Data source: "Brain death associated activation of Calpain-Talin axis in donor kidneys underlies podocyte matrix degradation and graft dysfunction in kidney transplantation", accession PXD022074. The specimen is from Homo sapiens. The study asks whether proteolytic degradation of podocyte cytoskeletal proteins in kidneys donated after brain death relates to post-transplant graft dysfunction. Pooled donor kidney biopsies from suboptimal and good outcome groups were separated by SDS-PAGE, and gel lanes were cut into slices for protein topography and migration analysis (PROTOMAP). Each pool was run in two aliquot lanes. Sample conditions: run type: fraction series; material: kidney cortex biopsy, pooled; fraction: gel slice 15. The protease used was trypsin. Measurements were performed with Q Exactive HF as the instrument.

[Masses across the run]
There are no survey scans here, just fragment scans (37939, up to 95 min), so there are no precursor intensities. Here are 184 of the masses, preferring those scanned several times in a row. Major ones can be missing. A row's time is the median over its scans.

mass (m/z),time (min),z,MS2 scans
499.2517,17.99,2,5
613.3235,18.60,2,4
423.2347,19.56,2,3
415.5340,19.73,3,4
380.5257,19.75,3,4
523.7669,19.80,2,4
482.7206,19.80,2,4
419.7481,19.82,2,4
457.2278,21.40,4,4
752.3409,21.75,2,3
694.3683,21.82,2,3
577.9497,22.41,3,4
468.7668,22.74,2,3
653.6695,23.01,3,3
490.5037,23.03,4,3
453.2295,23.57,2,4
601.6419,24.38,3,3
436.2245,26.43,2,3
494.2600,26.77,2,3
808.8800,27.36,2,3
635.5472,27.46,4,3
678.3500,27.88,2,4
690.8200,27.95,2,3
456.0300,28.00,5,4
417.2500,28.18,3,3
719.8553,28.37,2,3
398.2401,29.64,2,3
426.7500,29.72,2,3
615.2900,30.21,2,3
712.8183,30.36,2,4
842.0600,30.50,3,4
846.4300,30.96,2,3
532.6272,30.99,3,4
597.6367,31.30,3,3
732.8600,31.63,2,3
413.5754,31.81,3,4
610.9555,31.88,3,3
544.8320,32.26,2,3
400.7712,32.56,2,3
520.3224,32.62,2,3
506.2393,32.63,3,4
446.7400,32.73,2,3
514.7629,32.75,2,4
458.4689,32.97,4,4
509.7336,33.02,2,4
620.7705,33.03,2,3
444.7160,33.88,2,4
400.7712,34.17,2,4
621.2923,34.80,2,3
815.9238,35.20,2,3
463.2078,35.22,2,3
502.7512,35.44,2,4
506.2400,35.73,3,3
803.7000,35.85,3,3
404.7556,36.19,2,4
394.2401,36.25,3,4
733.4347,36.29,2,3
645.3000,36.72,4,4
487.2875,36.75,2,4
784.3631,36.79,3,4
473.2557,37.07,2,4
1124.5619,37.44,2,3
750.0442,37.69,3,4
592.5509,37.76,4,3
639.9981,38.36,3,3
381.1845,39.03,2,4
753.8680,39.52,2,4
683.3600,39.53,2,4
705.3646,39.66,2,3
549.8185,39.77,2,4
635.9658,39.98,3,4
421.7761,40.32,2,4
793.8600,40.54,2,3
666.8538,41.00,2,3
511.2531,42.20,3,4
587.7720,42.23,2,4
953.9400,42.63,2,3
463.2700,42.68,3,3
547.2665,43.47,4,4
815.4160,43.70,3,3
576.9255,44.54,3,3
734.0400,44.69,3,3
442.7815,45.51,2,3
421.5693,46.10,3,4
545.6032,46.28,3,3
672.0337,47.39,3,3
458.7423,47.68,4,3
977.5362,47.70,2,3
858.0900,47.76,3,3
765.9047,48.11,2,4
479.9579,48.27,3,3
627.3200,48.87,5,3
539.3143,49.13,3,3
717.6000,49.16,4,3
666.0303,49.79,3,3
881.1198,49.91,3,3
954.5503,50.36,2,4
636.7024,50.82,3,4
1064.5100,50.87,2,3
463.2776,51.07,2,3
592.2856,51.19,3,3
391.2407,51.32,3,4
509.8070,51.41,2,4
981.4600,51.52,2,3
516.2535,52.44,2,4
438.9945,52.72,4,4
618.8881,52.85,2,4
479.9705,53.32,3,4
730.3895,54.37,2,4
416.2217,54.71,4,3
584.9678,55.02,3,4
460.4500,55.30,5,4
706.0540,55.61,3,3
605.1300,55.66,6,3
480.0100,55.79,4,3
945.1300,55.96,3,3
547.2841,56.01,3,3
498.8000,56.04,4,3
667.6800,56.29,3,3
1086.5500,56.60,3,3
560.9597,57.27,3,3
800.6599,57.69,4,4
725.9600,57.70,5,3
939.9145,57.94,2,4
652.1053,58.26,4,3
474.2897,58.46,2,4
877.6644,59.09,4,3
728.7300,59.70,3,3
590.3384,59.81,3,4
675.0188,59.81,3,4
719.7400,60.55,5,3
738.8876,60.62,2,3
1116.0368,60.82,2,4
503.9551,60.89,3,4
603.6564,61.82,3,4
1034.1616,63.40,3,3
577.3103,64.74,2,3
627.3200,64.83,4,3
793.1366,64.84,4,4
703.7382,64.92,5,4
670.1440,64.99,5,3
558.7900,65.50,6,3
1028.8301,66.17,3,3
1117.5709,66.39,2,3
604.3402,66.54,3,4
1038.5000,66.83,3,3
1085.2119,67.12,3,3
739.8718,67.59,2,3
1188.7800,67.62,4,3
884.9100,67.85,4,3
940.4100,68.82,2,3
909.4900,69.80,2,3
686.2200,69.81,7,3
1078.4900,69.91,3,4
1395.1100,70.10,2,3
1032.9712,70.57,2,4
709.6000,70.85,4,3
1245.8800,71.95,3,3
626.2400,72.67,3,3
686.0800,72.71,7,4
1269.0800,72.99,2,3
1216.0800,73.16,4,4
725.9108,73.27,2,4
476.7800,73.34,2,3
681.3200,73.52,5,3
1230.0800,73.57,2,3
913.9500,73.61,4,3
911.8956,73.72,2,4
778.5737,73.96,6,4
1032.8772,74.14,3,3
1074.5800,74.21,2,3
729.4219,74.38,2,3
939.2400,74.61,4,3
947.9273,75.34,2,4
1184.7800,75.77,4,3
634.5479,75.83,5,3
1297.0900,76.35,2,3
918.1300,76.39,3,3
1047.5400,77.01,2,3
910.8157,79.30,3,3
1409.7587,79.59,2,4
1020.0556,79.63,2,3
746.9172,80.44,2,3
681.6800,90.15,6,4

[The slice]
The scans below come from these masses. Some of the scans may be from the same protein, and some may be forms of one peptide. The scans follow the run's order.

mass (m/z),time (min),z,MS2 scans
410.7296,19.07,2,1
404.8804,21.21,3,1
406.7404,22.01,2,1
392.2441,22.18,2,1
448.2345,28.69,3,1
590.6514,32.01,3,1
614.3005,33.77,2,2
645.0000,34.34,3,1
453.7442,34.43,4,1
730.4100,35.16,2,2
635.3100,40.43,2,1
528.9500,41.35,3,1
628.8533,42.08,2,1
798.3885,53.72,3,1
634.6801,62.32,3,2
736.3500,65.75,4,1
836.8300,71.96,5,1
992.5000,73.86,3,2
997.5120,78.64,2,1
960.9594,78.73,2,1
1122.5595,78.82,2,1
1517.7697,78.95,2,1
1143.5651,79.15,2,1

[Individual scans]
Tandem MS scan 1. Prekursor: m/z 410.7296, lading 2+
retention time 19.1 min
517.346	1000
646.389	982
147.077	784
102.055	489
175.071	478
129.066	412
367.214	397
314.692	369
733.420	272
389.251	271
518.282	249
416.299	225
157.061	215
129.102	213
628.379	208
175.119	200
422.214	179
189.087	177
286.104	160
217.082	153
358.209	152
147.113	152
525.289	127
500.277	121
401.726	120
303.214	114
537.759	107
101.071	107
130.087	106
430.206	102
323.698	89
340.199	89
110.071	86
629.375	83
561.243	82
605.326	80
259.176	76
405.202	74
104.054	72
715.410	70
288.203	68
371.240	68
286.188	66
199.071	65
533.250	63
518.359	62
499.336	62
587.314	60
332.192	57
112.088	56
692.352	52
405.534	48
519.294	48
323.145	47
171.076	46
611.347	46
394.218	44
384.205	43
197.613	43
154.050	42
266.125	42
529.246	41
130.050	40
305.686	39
Assignment: SSETLRK - 0.99
Peak labels: 517.346 [y4], 646.389 [y5], 147.077 [a2], 102.055 [imm(E)], 175.071 [b2], 367.214 [y6++], 314.692 [y5-H2O++], 733.420 [y6], 416.299 [y3], 157.061 [b2-H2O], 129.102 [y1-H2O], 628.379 [y5-H2O], 189.087 [internal SE-CO], 286.104 [b3-H2O], 217.082 [internal SE], 358.209 [y6-H2O++], 147.113 [y1], 401.726 [precursor-H2O++], 303.214 [y2], 130.087 [y1-NH3], 323.698 [y5++], 259.176 [y4++], 715.410 [y6-H2O], 371.240 [internal TLR], 286.188 [y2-NH3], 199.071 [internal SE-H2O], 499.336 [y4-H2O], 112.088 [imm(R-NH3)]

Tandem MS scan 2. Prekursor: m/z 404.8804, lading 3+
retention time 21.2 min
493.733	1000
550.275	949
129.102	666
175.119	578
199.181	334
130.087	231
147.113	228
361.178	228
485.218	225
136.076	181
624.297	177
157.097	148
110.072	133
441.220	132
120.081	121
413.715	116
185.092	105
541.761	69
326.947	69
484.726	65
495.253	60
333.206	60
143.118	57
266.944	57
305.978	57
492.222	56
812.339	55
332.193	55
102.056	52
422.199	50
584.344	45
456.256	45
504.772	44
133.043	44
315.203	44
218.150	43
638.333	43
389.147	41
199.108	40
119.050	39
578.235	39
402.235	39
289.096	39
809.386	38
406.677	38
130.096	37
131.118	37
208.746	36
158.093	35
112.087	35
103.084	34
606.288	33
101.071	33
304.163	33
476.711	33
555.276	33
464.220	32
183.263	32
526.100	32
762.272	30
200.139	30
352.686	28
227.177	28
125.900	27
Assignment: LLC[Carbamidomethyl]QTRHER - 0.99
Peak labels: 493.733 [y7++], 550.275 [y8++], 175.119 [y1], 199.181 [a2], 485.218 [y7-NH3++], 110.072 [imm(H)], 441.220 [y3], 413.715 [y6++], 541.761 [y8-NH3++], 484.726 [y7-H2O++], 102.056 [imm(E)], 133.043 [imm(C(cam))], 289.096 [internal C[Carbamidomethyl]Q], 158.093 [y1-NH3], 112.087 [imm(R-NH3)], 101.071 [imm(Q)], 304.163 [y2], 227.177 [b2]

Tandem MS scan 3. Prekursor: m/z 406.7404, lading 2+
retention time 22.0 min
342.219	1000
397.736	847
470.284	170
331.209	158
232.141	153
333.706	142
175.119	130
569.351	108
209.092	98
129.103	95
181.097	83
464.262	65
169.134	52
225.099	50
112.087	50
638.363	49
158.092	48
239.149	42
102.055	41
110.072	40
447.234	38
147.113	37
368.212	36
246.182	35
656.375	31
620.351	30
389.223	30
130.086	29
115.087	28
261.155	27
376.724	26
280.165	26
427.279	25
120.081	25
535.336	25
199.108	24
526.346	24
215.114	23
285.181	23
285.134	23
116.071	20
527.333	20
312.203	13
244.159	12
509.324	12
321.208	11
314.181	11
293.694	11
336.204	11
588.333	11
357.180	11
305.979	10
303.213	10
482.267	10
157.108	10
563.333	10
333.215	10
Assignment: EPVRVGR - 0.99
Peak labels: 342.219 [y6++], 397.736 [precursor-H2O++], 470.284 [y4-NH3], 331.209 [y3], 232.141 [y2], 333.706 [y6-NH3++], 175.119 [y1], 569.351 [y5-NH3], 209.092 [b2-H2O], 464.262 [b4-H2O], 112.087 [imm(R-NH3)], 638.363 [b6], 158.092 [y1-NH3], 102.055 [a1], 620.351 [b6-H2O], 199.108 [a2], 215.114 [y2-NH3], 285.181 [y5-NH3++], 244.159 [y4++], 314.181 [y3-NH3], 293.694 [y5++], 482.267 [b4], 157.108 [y1-H2O], 563.333 [b5-H2O]

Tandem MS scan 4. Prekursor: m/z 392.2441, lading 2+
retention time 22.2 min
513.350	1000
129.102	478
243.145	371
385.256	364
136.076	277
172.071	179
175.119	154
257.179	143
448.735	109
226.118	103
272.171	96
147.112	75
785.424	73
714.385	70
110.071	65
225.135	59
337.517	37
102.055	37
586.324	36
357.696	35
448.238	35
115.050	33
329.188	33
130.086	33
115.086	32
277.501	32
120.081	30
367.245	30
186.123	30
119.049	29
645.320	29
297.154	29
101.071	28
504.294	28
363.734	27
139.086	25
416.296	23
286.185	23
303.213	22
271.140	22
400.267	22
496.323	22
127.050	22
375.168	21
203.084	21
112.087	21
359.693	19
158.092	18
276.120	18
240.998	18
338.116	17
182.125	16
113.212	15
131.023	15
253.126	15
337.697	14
Assignment: GGGVPLRK - 0.99
Peak labels: 513.350 [y4], 129.102 [y1-H2O], 243.145 [a4], 172.071 [b3], 257.179 [y4++], 147.112 [y1], 115.050 [b2], 130.086 [y1-NH3], 367.245 [internal PLR], 363.734 [y7++], 416.296 [y3], 286.185 [y2-NH3], 303.213 [y2], 271.140 [b4], 496.323 [y4-NH3], 112.087 [imm(R-NH3)], 253.126 [b4-H2O]

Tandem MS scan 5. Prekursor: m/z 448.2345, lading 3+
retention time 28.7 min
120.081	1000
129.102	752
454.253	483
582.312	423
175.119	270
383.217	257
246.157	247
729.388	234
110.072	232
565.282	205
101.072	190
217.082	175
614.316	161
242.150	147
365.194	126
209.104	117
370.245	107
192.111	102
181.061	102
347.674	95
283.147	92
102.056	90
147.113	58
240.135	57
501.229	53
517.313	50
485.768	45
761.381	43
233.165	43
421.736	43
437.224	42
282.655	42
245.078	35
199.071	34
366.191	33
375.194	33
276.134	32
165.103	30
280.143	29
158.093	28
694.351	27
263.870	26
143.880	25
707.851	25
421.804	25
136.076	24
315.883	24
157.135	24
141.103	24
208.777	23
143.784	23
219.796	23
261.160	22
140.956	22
Assignment: DEKGALFQAHAR - 0.99
Peak labels: 120.081 [imm(F)], 454.253 [y4], 582.312 [y5], 175.119 [y1], 383.217 [y3], 246.157 [y2], 729.388 [y6], 110.072 [imm(H)], 565.282 [y5-NH3], 101.072 [imm(Q)], 217.082 [a2], 614.316 [b6], 242.150 [internal GAL], 365.194 [y6++], 209.104 [internal AH], 370.245 [internal KGAL], 192.111 [y3++], 283.147 [y5-NH3++], 102.056 [imm(E)], 501.229 [b5], 485.768 [y9++], 761.381 [b7], 233.165 [internal LF-CO], 421.736 [y7++], 437.224 [y4-NH3], 245.078 [b2], 366.191 [y3-NH3], 276.134 [internal FQ], 280.143 [internal AHA], 158.093 [y1-NH3], 261.160 [internal LF]

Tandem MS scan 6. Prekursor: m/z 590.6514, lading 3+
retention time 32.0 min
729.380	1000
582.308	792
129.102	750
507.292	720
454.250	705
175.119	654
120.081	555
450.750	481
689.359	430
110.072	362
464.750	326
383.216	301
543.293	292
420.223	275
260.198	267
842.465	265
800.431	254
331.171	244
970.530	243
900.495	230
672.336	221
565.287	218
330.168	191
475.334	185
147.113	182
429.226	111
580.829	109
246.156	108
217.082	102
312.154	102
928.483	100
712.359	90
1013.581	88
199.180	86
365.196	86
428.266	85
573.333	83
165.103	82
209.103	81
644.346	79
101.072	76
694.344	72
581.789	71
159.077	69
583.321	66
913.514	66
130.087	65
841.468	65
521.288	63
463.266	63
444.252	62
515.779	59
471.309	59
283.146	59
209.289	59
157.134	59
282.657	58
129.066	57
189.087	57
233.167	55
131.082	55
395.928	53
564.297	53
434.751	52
Compared with scan 5, this peptide measures about 427.25 Da heavier. The peaks in common include that scan's y1, y2, y3, y4, y5, y6 and y6++. Moved by the same mass: that scan's b2 to 672.336 (b6 here), b5 to 928.483 (b9 here).
Assignment: ASLRDEKGALFQAHAR - 0.99
Peak labels: 729.380 [y6], 582.308 [y5], 454.250 [y4], 175.119 [y1], 120.081 [imm(F)], 110.072 [imm(H)], 464.750 [b9++], 383.216 [y3], 543.293 [b5], 420.223 [b8-H2O++], 842.465 [y7], 800.431 [b7], 970.530 [y9], 900.495 [a9], 672.336 [b6], 565.287 [y5-NH3], 429.226 [b8++], 246.156 [y2], 928.483 [b9], 712.359 [y6-NH3], 365.196 [y6++], 428.266 [b4], 209.103 [internal AH], 101.072 [imm(Q)], 159.077 [b2], 913.514 [y8], 521.288 [b10++], 283.146 [y5-NH3++], 129.066 [internal GA], 131.082 [a2]

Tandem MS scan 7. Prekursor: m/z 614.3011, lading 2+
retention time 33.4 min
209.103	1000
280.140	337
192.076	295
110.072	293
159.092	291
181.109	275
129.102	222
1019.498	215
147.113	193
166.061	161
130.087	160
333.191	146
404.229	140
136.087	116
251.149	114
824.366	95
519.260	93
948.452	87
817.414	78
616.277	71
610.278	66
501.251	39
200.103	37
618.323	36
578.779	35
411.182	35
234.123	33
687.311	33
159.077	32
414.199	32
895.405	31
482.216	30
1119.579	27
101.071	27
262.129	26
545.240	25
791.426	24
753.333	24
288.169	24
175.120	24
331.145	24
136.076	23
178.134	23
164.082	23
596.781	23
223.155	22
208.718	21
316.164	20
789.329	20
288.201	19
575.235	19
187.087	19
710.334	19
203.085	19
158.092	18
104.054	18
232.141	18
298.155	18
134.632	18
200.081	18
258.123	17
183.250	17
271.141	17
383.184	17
Assignment: AHAMAQVDAWK - 0.99
Peak labels: 209.103 [b2], 280.140 [b3], 110.072 [imm(H)], 159.092 [imm(W)], 181.109 [a2], 129.102 [y1-H2O], 1019.498 [y9], 147.113 [y1], 130.087 [y1-NH3], 333.191 [y2], 404.229 [y3], 824.366 [b8], 519.260 [y4], 948.452 [y8], 817.414 [y7], 610.278 [b6], 501.251 [y4-H2O], 200.103 [internal AQ], 618.323 [y5], 578.779 [y10++], 411.182 [b4], 414.199 [internal AQVD], 895.405 [b9], 482.216 [b5], 101.071 [imm(Q)], 262.129 [b3-H2O], 331.145 [internal MAQ], 316.164 [y2-NH3], 203.085 [internal AM], 104.054 [imm(M)], 258.123 [internal AW], 383.184 [a4]

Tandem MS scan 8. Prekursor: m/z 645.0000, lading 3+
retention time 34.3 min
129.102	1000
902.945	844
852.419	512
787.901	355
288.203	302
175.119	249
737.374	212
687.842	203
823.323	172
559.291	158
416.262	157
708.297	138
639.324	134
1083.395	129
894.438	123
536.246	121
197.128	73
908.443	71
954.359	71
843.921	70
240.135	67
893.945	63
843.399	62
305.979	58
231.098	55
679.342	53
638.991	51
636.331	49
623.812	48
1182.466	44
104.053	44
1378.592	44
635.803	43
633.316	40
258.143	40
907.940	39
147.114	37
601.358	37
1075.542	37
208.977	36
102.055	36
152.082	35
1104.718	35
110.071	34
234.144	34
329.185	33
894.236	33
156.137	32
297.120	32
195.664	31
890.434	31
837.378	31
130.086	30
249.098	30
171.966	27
Assignment: KTETVQEAC[Carbamidomethyl]ERELALR - 0.99
Peak labels: 902.945 [y15++], 852.419 [y14++], 787.901 [y13++], 288.203 [y2], 175.119 [y1], 737.374 [y12++], 687.842 [y11++], 559.291 [y9++], 639.324 [precursor-NH3+++], 894.438 [y15-NH3++], 893.945 [y15-H2O++], 231.098 [internal TE], 638.991 [precursor-H2O+++], 623.812 [y10++], 102.055 [imm(E)]

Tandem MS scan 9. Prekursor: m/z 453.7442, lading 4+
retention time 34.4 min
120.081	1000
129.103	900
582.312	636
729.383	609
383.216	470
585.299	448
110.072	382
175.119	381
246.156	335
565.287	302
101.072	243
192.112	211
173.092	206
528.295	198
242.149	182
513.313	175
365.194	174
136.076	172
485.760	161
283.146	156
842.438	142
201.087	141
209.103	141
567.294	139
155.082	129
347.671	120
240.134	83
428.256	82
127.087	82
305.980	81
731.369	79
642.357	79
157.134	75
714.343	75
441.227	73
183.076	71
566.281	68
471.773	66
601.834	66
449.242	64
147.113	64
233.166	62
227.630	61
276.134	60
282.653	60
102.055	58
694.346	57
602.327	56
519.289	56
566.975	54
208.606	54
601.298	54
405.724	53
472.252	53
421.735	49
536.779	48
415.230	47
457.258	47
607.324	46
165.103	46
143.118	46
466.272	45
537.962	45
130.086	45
Against scan 6, this peptide measures about 42.02 Da heavier. The peaks in common include that scan's y1, y2, y3, y5, y6 and y6++. Moved by the same mass: scan 6's b2 to 201.087, b5 to 585.299, b6 to 714.343, b7 to 842.438.
Assignment: [Acetyl]-ASLRDEKGALFQAHAR - 0.85 / none of these - 0.15
Peak labels: 120.081 [imm(F)], 582.312 [y5], 729.383 [y6], 383.216 [y3], 585.299 [b5], 110.072 [imm(H)], 175.119 [y1], 246.156 [y2], 565.287 [y5-NH3], 101.072 [imm(Q)], 192.112 [y3++], 173.092 [a2], 242.149 [internal GAL], 365.194 [y6++], 283.146 [y5-NH3++], 842.438 [b7], 201.087 [b2], 209.103 [internal AH], 567.294 [b5-H2O], 714.343 [b6], 441.227 [b8-H2O++], 183.076 [b2-H2O], 449.242 [precursor-H2O++++], 227.630 [y4++], 276.134 [internal FQ], 102.055 [imm(E)], 566.975 [y15+++], 472.252 [internal SLRD], 421.735 [y7++], 457.258 [y8++], 537.962 [y14+++]

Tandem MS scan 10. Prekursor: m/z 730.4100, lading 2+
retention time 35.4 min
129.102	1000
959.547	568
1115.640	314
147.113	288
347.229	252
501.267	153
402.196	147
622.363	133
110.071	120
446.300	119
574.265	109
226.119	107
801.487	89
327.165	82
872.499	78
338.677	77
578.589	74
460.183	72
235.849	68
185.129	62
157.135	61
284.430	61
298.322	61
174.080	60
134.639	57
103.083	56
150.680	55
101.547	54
Assignment: TDKGVSAAGQVVSLK - 0.99
Peak labels: 129.102 [y1-H2O], 959.547 [y10], 1115.640 [y12], 147.113 [y1], 347.229 [y3], 501.267 [b5], 402.196 [b4], 622.363 [y13++], 446.300 [y4], 801.487 [y8], 327.165 [b3-H2O]

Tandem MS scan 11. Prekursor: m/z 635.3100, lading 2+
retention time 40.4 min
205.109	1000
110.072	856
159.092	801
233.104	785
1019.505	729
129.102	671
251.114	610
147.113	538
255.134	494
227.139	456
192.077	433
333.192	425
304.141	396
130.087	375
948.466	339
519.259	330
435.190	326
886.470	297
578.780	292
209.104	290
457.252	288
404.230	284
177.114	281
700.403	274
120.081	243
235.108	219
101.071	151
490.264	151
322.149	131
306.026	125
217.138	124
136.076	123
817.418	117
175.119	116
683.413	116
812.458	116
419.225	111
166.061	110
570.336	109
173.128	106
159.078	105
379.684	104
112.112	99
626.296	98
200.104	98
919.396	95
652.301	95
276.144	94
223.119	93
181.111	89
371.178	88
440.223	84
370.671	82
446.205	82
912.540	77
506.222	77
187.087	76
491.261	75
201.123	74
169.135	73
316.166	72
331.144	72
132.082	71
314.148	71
Relative to scan 7, this peptide measures about 42.02 Da heavier. The peaks in common include that scan's y1, y2, y3, y4, y7, y8, y9 and y10++. Moved by the same mass: that scan's b2 to 251.114, b3 to 322.149.
Assignment: [Acetyl]-AHAMAQVDAWK - 0.80 / none of these - 0.20
Peak labels: 110.072 [imm(H)], 159.092 [imm(W)], 233.104 [b2-H2O], 1019.505 [y9], 129.102 [y1-H2O], 251.114 [b2], 147.113 [y1], 333.192 [y2], 304.141 [b3-H2O], 130.087 [y1-NH3], 948.466 [y8], 519.259 [y4], 578.780 [y10++], 209.104 [internal HA], 404.230 [y3], 101.071 [imm(Q)], 322.149 [b3], 817.418 [y7], 626.296 [precursor-H2O++], 200.104 [internal AQ], 919.396 [b9-H2O], 223.119 [a2], 181.111 [internal HA-CO], 506.222 [b5-H2O], 316.166 [y2-NH3], 331.144 [internal MAQ]

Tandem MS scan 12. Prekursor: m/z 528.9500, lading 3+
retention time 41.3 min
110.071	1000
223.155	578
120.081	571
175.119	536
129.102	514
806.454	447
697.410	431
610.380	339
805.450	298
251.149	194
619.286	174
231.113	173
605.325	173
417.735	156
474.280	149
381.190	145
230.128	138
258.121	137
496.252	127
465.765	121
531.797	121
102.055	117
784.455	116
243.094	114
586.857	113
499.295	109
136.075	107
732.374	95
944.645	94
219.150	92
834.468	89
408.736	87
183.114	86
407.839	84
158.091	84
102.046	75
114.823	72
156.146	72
Assignment: QFVFDLHSGKLHR selected as M+1 - 0.99
Peak labels: 110.071 [imm(H)], 223.155 [internal LH-CO], 120.081 [imm(F)], 175.119 [y1], 697.410 [y6], 610.380 [y5], 251.149 [internal LH], 619.286 [b5-H2O], 605.325 [y10++], 417.735 [y7++], 474.280 [y8++], 258.121 [b2-H2O], 465.765 [y8-NH3++], 531.797 [y9++], 732.374 [b6-H2O], 834.468 [y7], 408.736 [y7-H2O++], 158.091 [y1-NH3]

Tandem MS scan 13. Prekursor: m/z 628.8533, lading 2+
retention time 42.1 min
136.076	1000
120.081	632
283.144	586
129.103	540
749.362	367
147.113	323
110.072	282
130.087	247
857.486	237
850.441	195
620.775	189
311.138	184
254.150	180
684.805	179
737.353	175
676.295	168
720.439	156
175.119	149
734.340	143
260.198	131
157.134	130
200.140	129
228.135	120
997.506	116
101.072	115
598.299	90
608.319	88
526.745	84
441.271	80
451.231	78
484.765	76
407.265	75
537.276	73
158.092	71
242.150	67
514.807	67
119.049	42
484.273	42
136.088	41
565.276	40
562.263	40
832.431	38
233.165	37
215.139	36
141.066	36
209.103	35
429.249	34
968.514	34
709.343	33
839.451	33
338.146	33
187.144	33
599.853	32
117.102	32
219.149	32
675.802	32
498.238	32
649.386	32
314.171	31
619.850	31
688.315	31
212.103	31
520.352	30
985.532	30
Assignment: GTLQHAEIFLK - 0.99
Peak labels: 120.081 [imm(F)], 129.103 [y1-H2O], 147.113 [y1], 110.072 [imm(H)], 130.087 [y1-NH3], 857.486 [y7], 850.441 [b8], 254.150 [b3-H2O], 737.353 [b7], 720.439 [y6], 260.198 [y2], 997.506 [b9], 101.072 [imm(Q)], 608.319 [b6], 451.231 [internal HAEI], 484.765 [y8-NH3++], 407.265 [y3], 537.276 [b5], 484.273 [y8-H2O++], 832.431 [b8-H2O], 141.066 [b2-H2O], 429.249 [y7++], 968.514 [y8-NH3], 338.146 [internal HAE], 649.386 [y5], 314.171 [internal AEI], 619.850 [precursor-H2O++], 520.352 [y4], 985.532 [y8]

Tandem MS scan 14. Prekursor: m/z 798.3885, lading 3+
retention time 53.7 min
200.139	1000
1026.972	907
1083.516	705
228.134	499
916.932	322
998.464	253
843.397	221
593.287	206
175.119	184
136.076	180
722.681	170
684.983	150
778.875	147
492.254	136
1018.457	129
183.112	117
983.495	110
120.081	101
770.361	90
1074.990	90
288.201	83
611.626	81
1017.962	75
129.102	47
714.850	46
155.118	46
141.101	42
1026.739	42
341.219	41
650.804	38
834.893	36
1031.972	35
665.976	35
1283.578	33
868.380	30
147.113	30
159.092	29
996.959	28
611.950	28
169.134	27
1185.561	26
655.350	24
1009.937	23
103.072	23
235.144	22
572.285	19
Assignment: NIIGYFEQKDSDNYRVFER - 0.99
Peak labels: 200.139 [a2], 1026.972 [y16++], 1083.516 [y17++], 228.134 [b2], 916.932 [y14++], 998.464 [y15++], 843.397 [y13++], 593.287 [y9++], 175.119 [y1], 136.076 [imm(Y)], 722.681 [y17+++], 684.983 [y16+++], 778.875 [y12++], 492.254 [y7++], 1018.457 [y16-NH3++], 120.081 [imm(F)], 770.361 [y12-NH3++], 1017.962 [y16-H2O++], 714.850 [y11++], 341.219 [b3], 650.804 [y10++], 1185.561 [y9]

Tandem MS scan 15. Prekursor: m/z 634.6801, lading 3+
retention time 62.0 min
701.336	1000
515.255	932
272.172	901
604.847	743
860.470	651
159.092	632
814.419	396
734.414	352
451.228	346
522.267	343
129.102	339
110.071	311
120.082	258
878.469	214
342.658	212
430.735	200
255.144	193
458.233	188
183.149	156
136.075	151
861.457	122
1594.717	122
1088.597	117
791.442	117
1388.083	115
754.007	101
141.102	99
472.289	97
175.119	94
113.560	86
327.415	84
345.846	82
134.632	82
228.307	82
Assignment: [Acetyl]-ASLHALVGSPIIWGGEPR - 0.75 / none of these - 0.25
Peak labels: 701.336 [y6], 515.255 [y5], 272.172 [y2], 860.470 [b9-H2O], 159.092 [imm(W)], 814.419 [y7], 734.414 [b7], 451.228 [b4], 522.267 [b5], 110.071 [imm(H)], 878.469 [b9], 342.658 [y6-NH3++], 430.735 [b9-H2O++], 255.144 [y2-NH3], 458.233 [y4], 1088.597 [b11], 791.442 [b8], 175.119 [y1]

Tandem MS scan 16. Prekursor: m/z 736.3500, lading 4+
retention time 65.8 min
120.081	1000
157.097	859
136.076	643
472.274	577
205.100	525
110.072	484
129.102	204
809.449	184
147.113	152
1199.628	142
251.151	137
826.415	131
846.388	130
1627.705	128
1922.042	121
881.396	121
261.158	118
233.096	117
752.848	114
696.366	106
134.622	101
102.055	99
Assignment: TMETLHLEYFEEAM[Oxidation]NYLLSHPEVK selected as M+2 - 0.80 / TMETLHLEYFEEAM[Oxidation]N[Deamidated]YLLSHPEVK selected as M+1 - 0.05 / none of these - 0.15
Either deamidation, or the instrument picked a heavier isotope.
Peak labels for the leading candidate: 120.081 [imm(F)], 136.076 [imm(Y)], 472.274 [y4], 205.100 [a2], 110.072 [imm(H)], 129.102 [y1-H2O], 809.449 [y7], 147.113 [y1], 1199.628 [y10], 251.151 [internal LH], 826.415 [b7], 233.096 [b2], 696.366 [y6], 102.055 [imm(E)]

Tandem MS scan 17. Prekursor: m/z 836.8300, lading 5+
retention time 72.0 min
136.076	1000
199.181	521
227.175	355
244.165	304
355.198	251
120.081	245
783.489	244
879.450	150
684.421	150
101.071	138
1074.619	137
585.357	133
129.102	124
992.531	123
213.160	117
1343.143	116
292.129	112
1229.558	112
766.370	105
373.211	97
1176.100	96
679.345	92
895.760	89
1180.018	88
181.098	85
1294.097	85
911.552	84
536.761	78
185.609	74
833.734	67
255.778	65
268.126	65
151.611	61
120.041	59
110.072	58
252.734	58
Assignment: ILVLDDTNHERERLEQLFEM[Oxidation]ADQYQYQVVLVEPK selected as M+3 - 0.75 / ILVLDDTN[Deamidated]HERERLEQLFEM[Oxidation]ADQYQYQVVLVEPK selected as M+2 - 0.05 / none of these - 0.20
Either deamidation, or the instrument picked a heavier isotope.
Peak labels for the leading candidate: 136.076 [imm(Y)], 199.181 [a2], 227.175 [b2], 244.165 [y2], 355.198 [y3-H2O], 120.081 [imm(F)], 783.489 [y7], 684.421 [y6], 101.071 [imm(Q)], 1074.619 [y9], 585.357 [y5], 129.102 [y1-H2O], 213.160 [internal LV], 292.129 [internal QY], 373.211 [y3], 1176.100 [b19++], 911.552 [y8], 110.072 [imm(H)]

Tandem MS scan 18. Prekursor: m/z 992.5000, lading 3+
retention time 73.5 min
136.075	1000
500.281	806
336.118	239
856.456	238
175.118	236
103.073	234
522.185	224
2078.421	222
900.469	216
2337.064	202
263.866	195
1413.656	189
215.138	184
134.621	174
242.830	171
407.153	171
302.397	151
Assignment: DGYADIVDVLNSPLEGPDQKSFIPVER selected as M+2 - 0.50 / DGYADIVDVLN[Deamidated]SPLEGPDQKSFIPVER selected as M+1 - 0.10 / none of these - 0.40
Either deamidation, or the instrument picked a heavier isotope.
Peak labels for the leading candidate: 136.075 [imm(Y)], 500.281 [y4], 336.118 [b3], 856.456 [y15++], 175.118 [y1], 522.185 [b5], 407.153 [b4]

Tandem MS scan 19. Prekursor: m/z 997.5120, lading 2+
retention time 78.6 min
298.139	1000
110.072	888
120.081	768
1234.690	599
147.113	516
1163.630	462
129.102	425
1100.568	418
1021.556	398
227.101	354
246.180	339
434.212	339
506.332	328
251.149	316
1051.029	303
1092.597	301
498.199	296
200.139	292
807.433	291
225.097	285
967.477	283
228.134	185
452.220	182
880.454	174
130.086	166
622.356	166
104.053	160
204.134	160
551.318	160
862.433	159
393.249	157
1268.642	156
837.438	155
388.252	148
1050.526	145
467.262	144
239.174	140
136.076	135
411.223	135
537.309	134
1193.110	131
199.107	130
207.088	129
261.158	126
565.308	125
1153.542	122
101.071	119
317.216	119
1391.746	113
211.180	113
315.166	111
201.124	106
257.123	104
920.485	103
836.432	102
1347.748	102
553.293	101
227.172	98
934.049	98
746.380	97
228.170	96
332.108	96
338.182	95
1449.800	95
Assignment: MSMPEALAAATINAAYALGK - 0.99
Peak labels: 298.139 [internal PEA], 1234.690 [y13], 147.113 [y1], 1163.630 [y12], 129.102 [y1-H2O], 1021.556 [y10], 1092.597 [y11], 807.433 [y8], 130.086 [y1-NH3], 622.356 [y6], 104.053 [imm(M)], 204.134 [y2], 551.318 [y5], 388.252 [y4], 136.076 [imm(Y)], 411.223 [internal PEAL], 317.216 [y3], 315.166 [internal AAAT], 257.123 [internal NAA], 1347.748 [y14], 553.293 [internal PEALAA], 332.108 [b3-H2O]

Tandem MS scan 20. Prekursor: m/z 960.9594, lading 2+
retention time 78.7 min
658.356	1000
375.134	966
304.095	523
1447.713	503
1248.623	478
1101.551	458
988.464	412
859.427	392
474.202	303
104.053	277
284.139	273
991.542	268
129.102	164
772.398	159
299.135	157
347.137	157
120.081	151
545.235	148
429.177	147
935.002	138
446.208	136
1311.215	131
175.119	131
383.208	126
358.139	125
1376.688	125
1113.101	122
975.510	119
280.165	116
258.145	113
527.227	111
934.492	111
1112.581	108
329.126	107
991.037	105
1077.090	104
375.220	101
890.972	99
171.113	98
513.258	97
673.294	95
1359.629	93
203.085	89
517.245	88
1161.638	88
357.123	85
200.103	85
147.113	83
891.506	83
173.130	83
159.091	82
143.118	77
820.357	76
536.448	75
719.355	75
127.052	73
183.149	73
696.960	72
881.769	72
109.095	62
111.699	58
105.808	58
Assignment: N[Deamidated]GMAVAQFLESNPWVEK - 0.98
Peak labels: 658.356 [y5], 375.134 [b4], 304.095 [b3], 1447.713 [y12], 1248.623 [y10], 1101.551 [y9], 988.464 [y8], 859.427 [y7], 474.202 [b5], 104.053 [imm(M)], 284.139 [internal PW], 129.102 [y1-H2O], 772.398 [y6], 299.135 [internal SNP], 347.137 [a4], 120.081 [imm(F)], 545.235 [b6], 446.208 [a5], 383.208 [internal PWV], 1376.688 [y11], 258.145 [y2-H2O], 527.227 [b6-H2O], 375.220 [y3], 171.113 [internal AV], 673.294 [b7], 203.085 [internal MA], 517.245 [a6], 357.123 [b4-H2O], 200.103 [internal AQ], 147.113 [y1], 159.091 [imm(W)], 143.118 [internal AV-CO], 820.357 [b8]

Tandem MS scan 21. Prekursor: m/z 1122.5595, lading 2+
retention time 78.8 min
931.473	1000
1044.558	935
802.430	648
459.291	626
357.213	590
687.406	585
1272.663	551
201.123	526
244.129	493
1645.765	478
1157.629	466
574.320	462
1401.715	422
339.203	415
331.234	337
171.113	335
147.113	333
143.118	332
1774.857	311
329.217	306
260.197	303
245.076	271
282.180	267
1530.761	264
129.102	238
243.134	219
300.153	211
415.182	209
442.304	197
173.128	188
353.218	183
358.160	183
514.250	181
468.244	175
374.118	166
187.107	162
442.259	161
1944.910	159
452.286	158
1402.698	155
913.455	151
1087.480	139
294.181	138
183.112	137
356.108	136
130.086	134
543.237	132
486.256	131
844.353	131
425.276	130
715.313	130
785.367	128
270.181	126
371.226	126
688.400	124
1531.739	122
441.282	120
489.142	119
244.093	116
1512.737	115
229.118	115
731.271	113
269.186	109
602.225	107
Assignment: LSVGLEDEEDLLEDLDQALK - 0.98
Peak labels: 931.473 [y8], 1044.558 [y9], 802.430 [y7], 459.291 [y4], 357.213 [b4], 687.406 [y6], 1272.663 [y11], 201.123 [b2], 244.129 [internal SVG], 1645.765 [y14], 1157.629 [y10], 574.320 [y5], 1401.715 [y12], 339.203 [b4-H2O], 331.234 [y3], 171.113 [internal GL], 147.113 [y1], 143.118 [internal GL-CO], 329.217 [a4], 260.197 [y2], 245.076 [internal ED], 282.180 [b3-H2O], 1530.761 [y13], 129.102 [y1-H2O], 243.134 [internal LE], 300.153 [internal GLE], 415.182 [internal GLED], 173.128 [a2], 358.160 [internal LED], 374.118 [internal EDE], 187.107 [internal SV], 1944.910 [y17], 452.286 [b5-H2O], 913.455 [y8-H2O], 1087.480 [b10], 183.112 [b2-H2O], 356.108 [internal EDE-H2O], 130.086 [y1-NH3], 270.181 [internal VGL], 441.282 [y4-H2O], 489.142 [internal DEED], 244.093 [internal DQ], 1512.737 [y13-H2O], 229.118 [internal DL]

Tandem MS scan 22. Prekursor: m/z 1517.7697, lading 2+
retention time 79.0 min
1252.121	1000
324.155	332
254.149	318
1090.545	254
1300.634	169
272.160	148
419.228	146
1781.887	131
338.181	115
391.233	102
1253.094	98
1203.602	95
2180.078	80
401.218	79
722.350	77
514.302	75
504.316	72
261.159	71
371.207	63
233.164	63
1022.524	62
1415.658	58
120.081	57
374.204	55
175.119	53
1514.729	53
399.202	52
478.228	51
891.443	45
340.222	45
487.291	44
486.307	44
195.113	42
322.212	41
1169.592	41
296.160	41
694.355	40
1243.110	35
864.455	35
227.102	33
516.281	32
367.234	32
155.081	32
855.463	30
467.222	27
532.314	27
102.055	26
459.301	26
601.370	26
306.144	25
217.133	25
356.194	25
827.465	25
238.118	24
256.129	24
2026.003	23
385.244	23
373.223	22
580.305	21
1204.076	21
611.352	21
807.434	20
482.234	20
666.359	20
Assignment: GTLFLPPEPGPFPGIVDMFGTGGGLLEYR - 0.99
Peak labels: 1252.121 [y24++], 324.155 [internal PPE], 254.149 [b3-H2O], 1090.545 [y21++], 1300.634 [y12], 272.160 [b3], 419.228 [b4], 1781.887 [y17], 338.181 [y2], 391.233 [a4], 1203.602 [y23++], 2180.078 [y21], 401.218 [b4-H2O], 514.302 [b5-H2O], 504.316 [a5], 261.159 [internal LF], 233.164 [internal LF-CO], 1022.524 [y10], 1415.658 [y13], 120.081 [imm(F)], 175.119 [y1], 1514.729 [y14], 399.202 [internal PGPF], 478.228 [internal PPEPG], 891.443 [y17++], 195.113 [internal PP], 1169.592 [y11], 1243.110 [y24-H2O++], 864.455 [y8], 227.102 [internal PE], 367.234 [internal PGIV], 155.081 [internal PG], 855.463 [b8], 467.222 [y3], 532.314 [b5], 102.055 [imm(E)], 306.144 [internal FGT], 827.465 [a8], 2026.003 [y19], 580.305 [y4], 611.352 [b6-H2O], 807.434 [y7]

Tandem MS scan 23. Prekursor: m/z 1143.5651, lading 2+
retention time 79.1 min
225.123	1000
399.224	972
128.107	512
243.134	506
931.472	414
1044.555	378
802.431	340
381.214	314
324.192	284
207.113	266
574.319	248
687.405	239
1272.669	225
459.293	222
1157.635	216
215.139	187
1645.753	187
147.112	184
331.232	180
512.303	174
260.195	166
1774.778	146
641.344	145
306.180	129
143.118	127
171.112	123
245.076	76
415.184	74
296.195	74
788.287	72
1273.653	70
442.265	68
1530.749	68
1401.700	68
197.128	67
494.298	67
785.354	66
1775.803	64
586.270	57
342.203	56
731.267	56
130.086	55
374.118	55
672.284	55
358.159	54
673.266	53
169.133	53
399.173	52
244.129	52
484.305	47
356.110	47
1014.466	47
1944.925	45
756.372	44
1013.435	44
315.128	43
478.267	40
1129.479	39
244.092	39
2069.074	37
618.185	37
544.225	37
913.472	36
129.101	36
Against scan 21, this peptide measures about 42.01 Da heavier. Shared peaks include that scan's y8, y9, y10, y11, y12, y13, y14 and y17. Moved by the same mass: scan 21's b2 to 243.134, b4 to 399.224, b10 to 1129.479.
Assignment: [Acetyl]-LSVGLEDEEDLLEDLDQALK - 0.80 / none of these - 0.20
Peak labels: 225.123 [b2-H2O], 399.224 [b4], 128.107 [a1], 243.134 [b2], 931.472 [y8], 1044.555 [y9], 802.431 [y7], 381.214 [b4-H2O], 324.192 [b3-H2O], 574.319 [y5], 687.405 [y6], 1272.669 [y11], 459.293 [y4], 1157.635 [y10], 215.139 [a2], 1645.753 [y14], 147.112 [y1], 331.232 [y3], 512.303 [b5], 260.195 [y2], 641.344 [b6], 143.118 [internal GL-CO], 171.112 [internal GL], 245.076 [internal ED], 415.184 [internal GLED], 442.265 [y4-NH3], 1530.749 [y13], 1401.700 [y12], 494.298 [b5-H2O], 342.203 [b3], 130.086 [y1-NH3], 374.118 [internal EDE], 358.159 [internal LED], 244.129 [internal SVG], 356.110 [internal EDE-H2O], 1014.466 [b9], 1944.925 [y17], 756.372 [b7], 315.128 [internal DQA], 1129.479 [b10], 244.092 [internal DQ], 913.472 [y8-H2O], 129.101 [y1-H2O]

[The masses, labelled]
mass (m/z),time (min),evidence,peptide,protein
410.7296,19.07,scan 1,SSETLRK,CNP
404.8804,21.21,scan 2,LLC[Carbamidomethyl]QTRHER,ACOT2
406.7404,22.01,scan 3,EPVRVGR,ACOT2
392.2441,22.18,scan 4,GGGVPLRK,PDK3 (or a close relative)
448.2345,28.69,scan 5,DEKGALFQAHAR,ACOT2 (or a close relative)
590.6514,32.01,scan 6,ASLRDEKGALFQAHAR,ACOT2 (or a close relative)
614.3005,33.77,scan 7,AHAMAQVDAWK,ACOT2 (or a close relative)
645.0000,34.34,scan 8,KTETVQEAC[Carbamidomethyl]ERELALR,DFFA
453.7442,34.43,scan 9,[Acetyl]-ASLRDEKGALFQAHAR,ACOT2 (or a close relative)
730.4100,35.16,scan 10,TDKGVSAAGQVVSLK,PUS1
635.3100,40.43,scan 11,[Acetyl]-AHAMAQVDAWK (uncertain),"ACOT2 (or a close relative), if the peptide is right"
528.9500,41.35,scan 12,QFVFDLHSGKLHR selected as M+1,ERP44
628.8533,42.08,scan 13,GTLQHAEIFLK,CTH
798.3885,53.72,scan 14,NIIGYFEQKDSDNYRVFER,ERP44
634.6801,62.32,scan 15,[Acetyl]-ASLHALVGSPIIWGGEPR (uncertain),"ACOT2 (or a close relative), if the peptide is right"
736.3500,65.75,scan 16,TMETLHLEYFEEAM[Oxidation]NYLLSHPEVK selected as M+2 (uncertain),ACOT2
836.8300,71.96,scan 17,ILVLDDTNHERERLEQLFEM[Oxidation]ADQYQYQVVLVEPK selected as M+3 (uncertain),CNP
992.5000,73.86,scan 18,DGYADIVDVLNSPLEGPDQKSFIPVER selected as M+2 (uncertain),"ACOT2 (or a close relative), if the peptide is right"
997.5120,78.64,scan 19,MSMPEALAAATINAAYALGK,AMDHD1
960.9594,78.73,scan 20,N[Deamidated]GMAVAQFLESNPWVEK,CTH
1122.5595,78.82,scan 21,LSVGLEDEEDLLEDLDQALK,CTH
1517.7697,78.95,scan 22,GTLFLPPEPGPFPGIVDMFGTGGGLLEYR,ACOT2 (or a close relative)
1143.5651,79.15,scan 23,[Acetyl]-LSVGLEDEEDLLEDLDQALK (uncertain),"CTH, if the peptide is right"

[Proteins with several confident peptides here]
- Scans 1 and 17: 2 peptides of 2',3'-cyclic-nucleotide 3'-phosphodiesterase (CNP, P09543). These scans cover residues 118-151 and 198-204 of its 421 residues.
- Scans 2, 3, 5, 6, 7, 9, 16 and 22: 7 peptides of Acyl-coenzyme A thioesterase 2, mitochondrial (ACOT2, P49753). These scans cover residues 98-113, 181-189, 199-205, 208-236, 261-284 and 452-462 of its 483 residues. 4 of the peptides could also come from a close relative. Scans 11, 15 and 18 may belong here too.
- Scans 12 and 14: 2 peptides of Endoplasmic reticulum resident protein 44 (ERP44, Q9BS26). These scans cover residues 162-180 and 346-358 of its 406 residues.
- Scans 13, 20 and 21: 3 peptides of Cystathionine gamma-lyase (CTH, P32929). These scans cover residues 272-288, 320-330 and 376-395 of its 405 residues. Scan 23 may belong here too.